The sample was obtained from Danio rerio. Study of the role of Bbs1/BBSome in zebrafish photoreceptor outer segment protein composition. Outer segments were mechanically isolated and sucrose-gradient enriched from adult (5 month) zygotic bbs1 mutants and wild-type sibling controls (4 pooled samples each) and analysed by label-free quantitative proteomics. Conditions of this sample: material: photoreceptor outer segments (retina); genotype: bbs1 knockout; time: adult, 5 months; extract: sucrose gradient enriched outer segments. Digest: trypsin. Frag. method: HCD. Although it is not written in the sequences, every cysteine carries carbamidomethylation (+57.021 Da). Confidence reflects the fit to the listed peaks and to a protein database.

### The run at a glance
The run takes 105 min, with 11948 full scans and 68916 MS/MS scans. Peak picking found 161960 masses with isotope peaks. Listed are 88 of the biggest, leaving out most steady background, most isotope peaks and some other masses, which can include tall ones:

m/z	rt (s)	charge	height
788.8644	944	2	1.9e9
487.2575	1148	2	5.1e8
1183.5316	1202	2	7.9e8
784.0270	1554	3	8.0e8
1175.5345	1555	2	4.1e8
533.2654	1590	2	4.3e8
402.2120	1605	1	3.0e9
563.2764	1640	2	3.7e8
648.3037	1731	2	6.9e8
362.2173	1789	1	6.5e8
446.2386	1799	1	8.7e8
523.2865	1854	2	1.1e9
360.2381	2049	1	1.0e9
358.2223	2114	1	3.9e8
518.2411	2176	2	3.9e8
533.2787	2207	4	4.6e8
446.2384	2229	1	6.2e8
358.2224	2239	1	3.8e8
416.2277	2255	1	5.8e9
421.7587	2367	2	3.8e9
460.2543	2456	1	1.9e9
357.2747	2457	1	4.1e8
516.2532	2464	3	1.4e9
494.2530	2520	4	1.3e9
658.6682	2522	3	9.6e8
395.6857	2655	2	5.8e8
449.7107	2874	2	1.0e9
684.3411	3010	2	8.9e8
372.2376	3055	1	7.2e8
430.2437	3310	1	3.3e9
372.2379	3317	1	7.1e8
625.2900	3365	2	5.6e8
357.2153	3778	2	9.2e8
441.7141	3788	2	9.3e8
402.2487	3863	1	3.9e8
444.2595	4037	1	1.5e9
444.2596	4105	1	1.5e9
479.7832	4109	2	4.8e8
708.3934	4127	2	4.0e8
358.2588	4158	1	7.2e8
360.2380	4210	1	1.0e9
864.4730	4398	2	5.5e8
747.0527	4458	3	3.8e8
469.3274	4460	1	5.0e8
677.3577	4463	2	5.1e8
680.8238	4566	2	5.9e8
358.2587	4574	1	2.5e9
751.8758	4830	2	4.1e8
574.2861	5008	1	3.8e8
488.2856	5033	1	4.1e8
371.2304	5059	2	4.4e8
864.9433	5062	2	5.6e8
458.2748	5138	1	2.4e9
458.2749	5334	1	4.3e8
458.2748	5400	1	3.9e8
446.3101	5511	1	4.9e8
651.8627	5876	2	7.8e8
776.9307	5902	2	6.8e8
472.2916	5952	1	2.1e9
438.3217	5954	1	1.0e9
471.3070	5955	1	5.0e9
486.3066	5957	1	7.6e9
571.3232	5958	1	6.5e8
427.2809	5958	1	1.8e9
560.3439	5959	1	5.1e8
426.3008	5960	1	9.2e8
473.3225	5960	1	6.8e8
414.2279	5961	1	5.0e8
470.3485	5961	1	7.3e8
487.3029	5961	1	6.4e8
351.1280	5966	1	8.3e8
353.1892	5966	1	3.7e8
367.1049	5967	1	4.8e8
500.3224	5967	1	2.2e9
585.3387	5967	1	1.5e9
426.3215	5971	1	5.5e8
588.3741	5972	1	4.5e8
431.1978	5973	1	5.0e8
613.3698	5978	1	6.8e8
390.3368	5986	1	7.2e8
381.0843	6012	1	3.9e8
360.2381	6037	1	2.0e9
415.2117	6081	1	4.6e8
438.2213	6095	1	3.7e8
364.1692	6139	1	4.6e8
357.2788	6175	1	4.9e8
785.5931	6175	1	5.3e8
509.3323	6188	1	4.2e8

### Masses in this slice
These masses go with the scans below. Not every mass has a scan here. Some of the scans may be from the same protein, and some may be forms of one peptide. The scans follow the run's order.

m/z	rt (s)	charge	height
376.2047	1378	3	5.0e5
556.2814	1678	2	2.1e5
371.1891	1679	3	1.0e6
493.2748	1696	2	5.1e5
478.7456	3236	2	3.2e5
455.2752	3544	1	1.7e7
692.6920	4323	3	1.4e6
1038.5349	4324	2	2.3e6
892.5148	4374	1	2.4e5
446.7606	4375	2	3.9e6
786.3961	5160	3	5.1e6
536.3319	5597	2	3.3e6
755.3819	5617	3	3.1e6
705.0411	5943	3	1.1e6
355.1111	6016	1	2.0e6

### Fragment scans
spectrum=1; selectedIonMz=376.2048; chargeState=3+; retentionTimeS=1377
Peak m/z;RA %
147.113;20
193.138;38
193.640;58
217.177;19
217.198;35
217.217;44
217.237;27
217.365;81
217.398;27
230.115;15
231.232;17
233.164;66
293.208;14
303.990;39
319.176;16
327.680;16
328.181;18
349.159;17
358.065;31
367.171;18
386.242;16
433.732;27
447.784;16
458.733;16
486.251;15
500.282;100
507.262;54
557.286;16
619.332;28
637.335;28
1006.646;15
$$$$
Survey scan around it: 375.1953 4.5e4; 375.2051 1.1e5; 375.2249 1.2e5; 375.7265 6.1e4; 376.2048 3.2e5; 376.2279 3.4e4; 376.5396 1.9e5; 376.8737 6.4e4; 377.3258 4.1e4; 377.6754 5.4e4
Identified fragments:
* 147.113 = y1 +K
* 500.282 = y5
* 637.335 = y6 +H
* 319.176 = y6 2+
* 433.732 = y8 2+ +TQ
* 507.262 = y9 2+ +F
* 233.164 = a2
* 349.159 = internal TQH-H2O
* 367.171 = internal TQH
Top candidate: LFTQHPQAGK
Est. probability: 0.90
Source protein: Intersectin-1 (itsn1, A0A8M2BIP7)

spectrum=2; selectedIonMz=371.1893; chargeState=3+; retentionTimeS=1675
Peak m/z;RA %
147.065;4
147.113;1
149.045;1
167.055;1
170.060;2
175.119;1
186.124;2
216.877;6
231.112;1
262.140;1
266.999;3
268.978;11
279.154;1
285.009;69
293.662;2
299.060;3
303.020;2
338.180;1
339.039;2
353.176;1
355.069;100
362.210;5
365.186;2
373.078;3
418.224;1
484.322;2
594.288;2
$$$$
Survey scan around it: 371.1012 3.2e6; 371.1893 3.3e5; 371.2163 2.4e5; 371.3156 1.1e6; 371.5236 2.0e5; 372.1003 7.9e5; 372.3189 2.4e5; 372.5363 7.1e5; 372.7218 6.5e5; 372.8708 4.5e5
Identified fragments:
* 147.113 = y1 +K
* 262.140 = y2 +D
* 418.224 = y7 2+
* 279.154 = y7 3+
* 365.186 = precursor-H2O 3+
Top candidate: EFHLSHVDK
Est. probability: 0.90
Source protein: Palmitoyltransferase ZDHHC2 (zdhhc2, Q5BLG4)

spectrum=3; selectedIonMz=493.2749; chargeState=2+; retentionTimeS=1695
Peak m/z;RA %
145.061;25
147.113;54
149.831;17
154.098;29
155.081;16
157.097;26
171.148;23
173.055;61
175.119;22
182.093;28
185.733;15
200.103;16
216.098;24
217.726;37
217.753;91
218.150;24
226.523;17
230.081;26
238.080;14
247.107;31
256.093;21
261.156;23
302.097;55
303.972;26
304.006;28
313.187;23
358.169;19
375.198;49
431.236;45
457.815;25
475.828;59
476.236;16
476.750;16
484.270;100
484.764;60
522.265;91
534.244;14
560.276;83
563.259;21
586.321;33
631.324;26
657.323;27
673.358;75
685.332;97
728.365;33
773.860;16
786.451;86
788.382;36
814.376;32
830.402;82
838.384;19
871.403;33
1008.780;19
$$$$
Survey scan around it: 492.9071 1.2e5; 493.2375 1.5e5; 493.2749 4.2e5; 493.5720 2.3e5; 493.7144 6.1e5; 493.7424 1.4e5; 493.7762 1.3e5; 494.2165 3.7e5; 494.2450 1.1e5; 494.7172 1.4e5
Identified fragments:
* 175.119 = y1 +R
* 431.236 = y3 +QQ
* 560.276 = y4 +E
* 673.358 = y5 +L
* 786.451 = y6 +L
* 200.103 = b2 +QA
* 313.187 = b3 +L
* 182.093 = b2-H2O
* 484.270 = precursor-H2O 2+
* 484.764 = precursor-NH3 2+
Top candidate: QALLEQQR
Est. probability: 0.99
Source protein: Intersectin-1 (itsn1, A0A8M2BIP7)

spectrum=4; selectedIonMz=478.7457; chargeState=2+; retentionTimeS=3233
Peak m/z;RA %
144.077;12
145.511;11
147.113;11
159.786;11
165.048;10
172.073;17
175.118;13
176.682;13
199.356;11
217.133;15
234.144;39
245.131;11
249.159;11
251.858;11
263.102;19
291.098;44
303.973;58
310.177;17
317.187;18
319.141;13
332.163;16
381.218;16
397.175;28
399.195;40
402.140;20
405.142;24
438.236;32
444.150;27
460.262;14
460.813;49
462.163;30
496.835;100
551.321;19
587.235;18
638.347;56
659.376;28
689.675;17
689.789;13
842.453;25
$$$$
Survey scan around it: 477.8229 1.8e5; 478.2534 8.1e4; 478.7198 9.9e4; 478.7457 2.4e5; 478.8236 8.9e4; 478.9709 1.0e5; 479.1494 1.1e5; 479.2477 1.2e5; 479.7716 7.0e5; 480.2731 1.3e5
Identified fragments:
* 147.113 = y1 +K
* 234.144 = y2 +S
* 381.218 = y3 +F
* 438.236 = y4 +G
* 551.321 = y5 +L
* 638.347 = y6 +S
* 842.453 = y8 +GF
* 172.073 = b2 +NG
* 319.141 = b3 +F
* 144.077 = a2
Top candidate: NGFSLGFSK
Est. probability: 0.85

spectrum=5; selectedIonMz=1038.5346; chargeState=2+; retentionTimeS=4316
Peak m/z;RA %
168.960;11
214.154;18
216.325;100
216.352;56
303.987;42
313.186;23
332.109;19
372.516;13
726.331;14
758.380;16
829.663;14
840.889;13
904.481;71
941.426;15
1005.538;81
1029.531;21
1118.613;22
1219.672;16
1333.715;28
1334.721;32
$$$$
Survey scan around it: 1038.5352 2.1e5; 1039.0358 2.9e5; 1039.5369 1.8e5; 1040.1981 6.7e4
Identified fragments:
* 904.481 = y8
* 1005.538 = y9 +T
* 1118.613 = y10 +I
* 1219.672 = y11 +T
* 1333.715 = y12 +N
* 313.186 = b3 +QLA
* 726.331 = b7-NH3
* 941.426 = b9-NH3
* 214.154 = a2
* 1029.531 = precursor-H2O 2+
* 332.109 = internal SED
* 1334.721 = y12 13C
Top candidate: QLASEDVNTITPTQGFNIK
Est. probability: 0.90
Source protein: ADP-ribosylation factor-like protein 3 (arl3l1, Q6PC92)

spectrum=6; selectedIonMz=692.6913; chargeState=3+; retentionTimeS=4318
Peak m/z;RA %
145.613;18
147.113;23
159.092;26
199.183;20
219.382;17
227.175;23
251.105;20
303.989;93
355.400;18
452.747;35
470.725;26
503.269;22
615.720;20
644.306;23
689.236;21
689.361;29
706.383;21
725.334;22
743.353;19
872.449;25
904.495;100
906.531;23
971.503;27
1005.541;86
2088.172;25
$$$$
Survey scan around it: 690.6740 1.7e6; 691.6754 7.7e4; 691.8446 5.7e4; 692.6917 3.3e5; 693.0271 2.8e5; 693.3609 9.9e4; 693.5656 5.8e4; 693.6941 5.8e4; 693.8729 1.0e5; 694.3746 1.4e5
Identified fragments:
* 147.113 = y1 +K
* 706.383 = y6
* 904.495 = y8 +PT
* 452.747 = y8 2+
* 1005.541 = y9 +T
* 503.269 = y9 2+
* 743.353 = b7
* 689.361 = y6-NH3
* 725.334 = b7-H2O
Top candidate: QLASEDVNTITPTQGFNIK
Est. probability: 0.90
Source protein: ADP-ribosylation factor-like protein 3 (arl3l1, Q6PC92)

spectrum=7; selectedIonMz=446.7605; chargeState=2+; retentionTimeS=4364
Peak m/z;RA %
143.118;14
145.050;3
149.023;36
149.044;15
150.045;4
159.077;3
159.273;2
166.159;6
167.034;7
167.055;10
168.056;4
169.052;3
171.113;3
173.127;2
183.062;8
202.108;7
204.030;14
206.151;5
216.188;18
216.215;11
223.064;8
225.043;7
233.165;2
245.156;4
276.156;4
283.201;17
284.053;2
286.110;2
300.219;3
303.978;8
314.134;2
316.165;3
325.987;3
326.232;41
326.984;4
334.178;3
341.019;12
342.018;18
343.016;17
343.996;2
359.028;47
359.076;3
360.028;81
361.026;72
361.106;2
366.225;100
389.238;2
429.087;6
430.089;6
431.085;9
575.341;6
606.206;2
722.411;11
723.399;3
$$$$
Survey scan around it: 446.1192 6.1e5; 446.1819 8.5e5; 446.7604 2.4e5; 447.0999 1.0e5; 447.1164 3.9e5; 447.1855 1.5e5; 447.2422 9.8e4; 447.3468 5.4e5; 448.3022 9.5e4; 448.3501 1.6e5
Identified fragments:
* 276.156 = y2 +EK
* 389.238 = y3 +I
* 575.341 = y5 +SV
* 722.411 = y6 +F
* 171.113 = b2 +GL
* 143.118 = a2
Top candidate: GLFSVIEK
Est. probability: 0.90
Source protein: ADP-ribosylation factor-like protein 3 (arl3l1, Q6PC92)

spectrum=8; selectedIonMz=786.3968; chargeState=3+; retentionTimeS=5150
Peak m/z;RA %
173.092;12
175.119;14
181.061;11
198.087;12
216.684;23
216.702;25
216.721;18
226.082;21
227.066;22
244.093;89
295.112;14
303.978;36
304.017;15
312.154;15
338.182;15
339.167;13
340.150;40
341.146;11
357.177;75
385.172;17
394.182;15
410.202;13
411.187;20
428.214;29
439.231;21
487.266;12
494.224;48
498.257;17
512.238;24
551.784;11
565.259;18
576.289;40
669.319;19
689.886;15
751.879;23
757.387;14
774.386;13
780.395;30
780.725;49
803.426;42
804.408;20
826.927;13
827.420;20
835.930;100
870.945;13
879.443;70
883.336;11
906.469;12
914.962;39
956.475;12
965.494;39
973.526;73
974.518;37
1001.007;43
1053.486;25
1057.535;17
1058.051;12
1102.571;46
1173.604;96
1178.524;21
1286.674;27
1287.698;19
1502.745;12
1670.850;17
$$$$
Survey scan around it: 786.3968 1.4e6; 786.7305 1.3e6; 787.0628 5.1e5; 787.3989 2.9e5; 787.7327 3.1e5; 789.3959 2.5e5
Identified fragments:
* 175.119 = y1 +R
* 338.182 = y2 +Y
* 439.231 = y3 +T
* 576.289 = y4 +H
* 803.426 = y6 +NL
* 973.526 = y8 +GL
* 487.266 = y8 2+
* 1102.571 = y9 +E
* 551.784 = y9 2+
* 1173.604 = y10 +A
* 1286.674 = y11 +I
* 1502.745 = y13 +SE
* 751.879 = y13 2+
* 1670.850 = y15 +PA
* 835.930 = y15 2+
* 879.443 = y16 2+ +S
* 914.962 = y17 2+ +A
* 965.494 = y18 2+ +T
* 1001.007 = y19 2+ +A
* 1057.535 = y20 2+ +L
* 244.093 = b2 +QD
* 357.177 = b3 +L
* 428.214 = b4 +A
* 826.927 = y15-H2O 2+
* 827.420 = y15-NH3 2+
* 870.945 = y16-NH3 2+
* 956.475 = y18-H2O 2+
* 226.082 = b2-H2O
* 227.066 = b2-NH3
* 339.167 = b3-H2O
* 340.150 = b3-NH3
* 410.202 = b4-H2O
* 411.187 = b4-NH3
* 512.238 = b5-NH3
* 669.319 = b7-H2O
* 1053.486 = b11-H2O
* 780.395 = precursor-H2O 3+
* 780.725 = precursor-NH3 3+
* 173.092 = internal AT
* 385.172 = internal PASE
* 498.257 = internal PASEI
Top candidate: QDLATASPASEIAEGLNLHTYR
Est. probability: 0.99
Source protein: ADP-ribosylation factor-like protein 3 (arl3l1, Q6PC92)

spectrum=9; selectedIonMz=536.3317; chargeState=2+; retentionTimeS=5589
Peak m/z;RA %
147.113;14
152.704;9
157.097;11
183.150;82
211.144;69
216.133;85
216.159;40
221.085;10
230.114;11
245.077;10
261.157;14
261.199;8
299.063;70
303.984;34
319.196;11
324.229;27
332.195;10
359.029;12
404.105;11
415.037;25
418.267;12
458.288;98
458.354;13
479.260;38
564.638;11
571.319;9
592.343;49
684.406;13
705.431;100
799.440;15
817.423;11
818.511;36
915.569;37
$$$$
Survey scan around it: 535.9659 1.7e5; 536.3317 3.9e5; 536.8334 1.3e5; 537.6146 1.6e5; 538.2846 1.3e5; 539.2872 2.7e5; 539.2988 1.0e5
Identified fragments:
* 147.113 = y1 +K
* 261.157 = y2 +N
* 332.195 = y3 +A
* 479.260 = y4 +F
* 592.343 = y5 +I
* 705.431 = y6 +L
* 818.511 = y7 +L
* 915.569 = y8 +P
* 458.288 = y8 2+
* 157.097 = b2 +GV
* 183.150 = internal PL-CO
* 211.144 = internal PL
* 324.229 = internal PLL
Top candidate: GVPLLIFANK
Est. probability: 0.99
Source protein: ADP-ribosylation factor-like protein 3 (arl3l1, Q6PC92)

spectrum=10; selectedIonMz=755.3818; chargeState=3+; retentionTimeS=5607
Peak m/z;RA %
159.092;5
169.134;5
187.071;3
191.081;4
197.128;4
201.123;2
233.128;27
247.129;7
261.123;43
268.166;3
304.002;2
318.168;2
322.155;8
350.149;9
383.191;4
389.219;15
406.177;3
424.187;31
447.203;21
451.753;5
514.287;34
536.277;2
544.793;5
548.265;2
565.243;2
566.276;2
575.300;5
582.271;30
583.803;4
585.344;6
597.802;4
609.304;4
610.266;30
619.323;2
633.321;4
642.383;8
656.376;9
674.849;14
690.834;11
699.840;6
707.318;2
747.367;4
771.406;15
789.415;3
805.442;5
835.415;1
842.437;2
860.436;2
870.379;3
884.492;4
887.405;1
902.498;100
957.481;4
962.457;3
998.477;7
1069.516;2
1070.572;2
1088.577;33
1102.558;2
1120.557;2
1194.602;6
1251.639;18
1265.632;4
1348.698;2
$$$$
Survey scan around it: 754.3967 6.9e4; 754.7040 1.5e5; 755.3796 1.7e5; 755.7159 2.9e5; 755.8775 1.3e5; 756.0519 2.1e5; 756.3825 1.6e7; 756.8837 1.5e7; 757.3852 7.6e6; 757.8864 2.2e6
Identified fragments:
* 860.436 = y7
* 1102.558 = y9 +EL
* 962.457 = b8
* 842.437 = y7-H2O
Top candidate: RFEETGLELSELIDEENLK
Est. probability: 0.60
Source protein: ADP-ribosylation factor-like protein 3 (arl3l1, Q6PC92), if the peptide is right

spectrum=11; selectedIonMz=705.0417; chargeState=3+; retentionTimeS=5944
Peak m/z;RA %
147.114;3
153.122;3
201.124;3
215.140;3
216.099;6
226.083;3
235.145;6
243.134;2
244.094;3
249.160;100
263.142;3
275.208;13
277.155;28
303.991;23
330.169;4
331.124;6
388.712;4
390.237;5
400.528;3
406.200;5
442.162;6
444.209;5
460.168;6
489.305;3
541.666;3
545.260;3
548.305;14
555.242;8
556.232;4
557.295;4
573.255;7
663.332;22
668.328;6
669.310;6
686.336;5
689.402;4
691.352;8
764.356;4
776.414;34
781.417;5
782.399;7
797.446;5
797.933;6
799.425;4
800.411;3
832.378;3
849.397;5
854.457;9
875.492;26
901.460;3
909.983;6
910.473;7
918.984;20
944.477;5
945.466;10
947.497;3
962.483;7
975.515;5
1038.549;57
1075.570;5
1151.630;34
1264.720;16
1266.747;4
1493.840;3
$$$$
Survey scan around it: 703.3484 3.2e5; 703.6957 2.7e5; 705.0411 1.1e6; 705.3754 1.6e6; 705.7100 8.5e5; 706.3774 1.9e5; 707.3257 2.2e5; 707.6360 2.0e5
Identified fragments:
* 147.114 = y1 +K
* 275.208 = y2 +K
* 390.237 = y3 +D
* 548.305 = y5 +SA
* 663.332 = y6 +D
* 776.414 = y7 +I
* 388.712 = y7 2+
* 875.492 = y8 +V
* 1038.549 = y9 +Y
* 1151.630 = y10 +I
* 1264.720 = y11 +L
* 689.402 = y12 2+ +L
* 797.446 = y14 2+ +TD
* 854.457 = y15 2+ +N
* 918.984 = y16 2+ +E
* 975.515 = y17 2+ +L
* 277.155 = b2 +YL
* 406.200 = b3 +E
* 849.397 = b7
* 962.483 = b8 +L
* 1075.570 = b9 +I
* 909.983 = y16-H2O 2+
* 910.473 = y16-NH3 2+
* 832.378 = b7-NH3
* 944.477 = b8-H2O
* 945.466 = b8-NH3
* 249.160 = a2
* 215.140 = internal LE-CO
* 216.099 = internal NT
* 226.083 = internal EN-H2O
* 235.145 = internal YV-CO
* 243.134 = internal LE
* 244.094 = internal EN
* 263.142 = internal YV
* 330.169 = internal TDL
* 331.124 = internal NTD
* 444.209 = internal NTDL
* 460.168 = internal ENTD
* 489.305 = internal LIYV
Top candidate: YLENTDLLIYVIDSADKK
Est. probability: 0.99
Source protein: ADP-ribosylation factor-like protein 3 (arl3l1, Q6PC92)

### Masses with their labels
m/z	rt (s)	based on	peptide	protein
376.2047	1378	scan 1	LFTQHPQAGK	itsn1
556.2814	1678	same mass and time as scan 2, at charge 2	EFHLSHVDK	zdhhc2
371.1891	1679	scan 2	EFHLSHVDK	zdhhc2
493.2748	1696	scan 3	QALLEQQR	itsn1
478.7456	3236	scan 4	NGFSLGFSK	-
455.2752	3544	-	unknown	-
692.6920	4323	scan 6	QLASEDVNTITPTQGFNIK	arl3l1
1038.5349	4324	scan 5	QLASEDVNTITPTQGFNIK	arl3l1
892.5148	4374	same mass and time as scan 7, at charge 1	GLFSVIEK	arl3l1
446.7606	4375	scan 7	GLFSVIEK	arl3l1
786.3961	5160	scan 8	QDLATASPASEIAEGLNLHTYR	arl3l1
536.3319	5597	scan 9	GVPLLIFANK	arl3l1
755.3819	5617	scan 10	RFEETGLELSELIDEENLK (uncertain)	arl3l1, if the peptide is right
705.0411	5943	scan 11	YLENTDLLIYVIDSADKK	arl3l1
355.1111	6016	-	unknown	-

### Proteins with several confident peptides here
- Scans 1 and 3: 2 peptides of Intersectin-1 (itsn1, A0A8M2BIP7). These scans cover residues 369-376 and 695-704 of its 1751 residues.
- Scans 5, 6, 7, 8, 9 and 11: 5 peptides of ADP-ribosylation factor-like protein 3 (arl3l1, Q6PC92). These scans cover residues 7-14, 41-59, 86-103 and 123-154 of its 187 residues. Scan 10 may belong here too.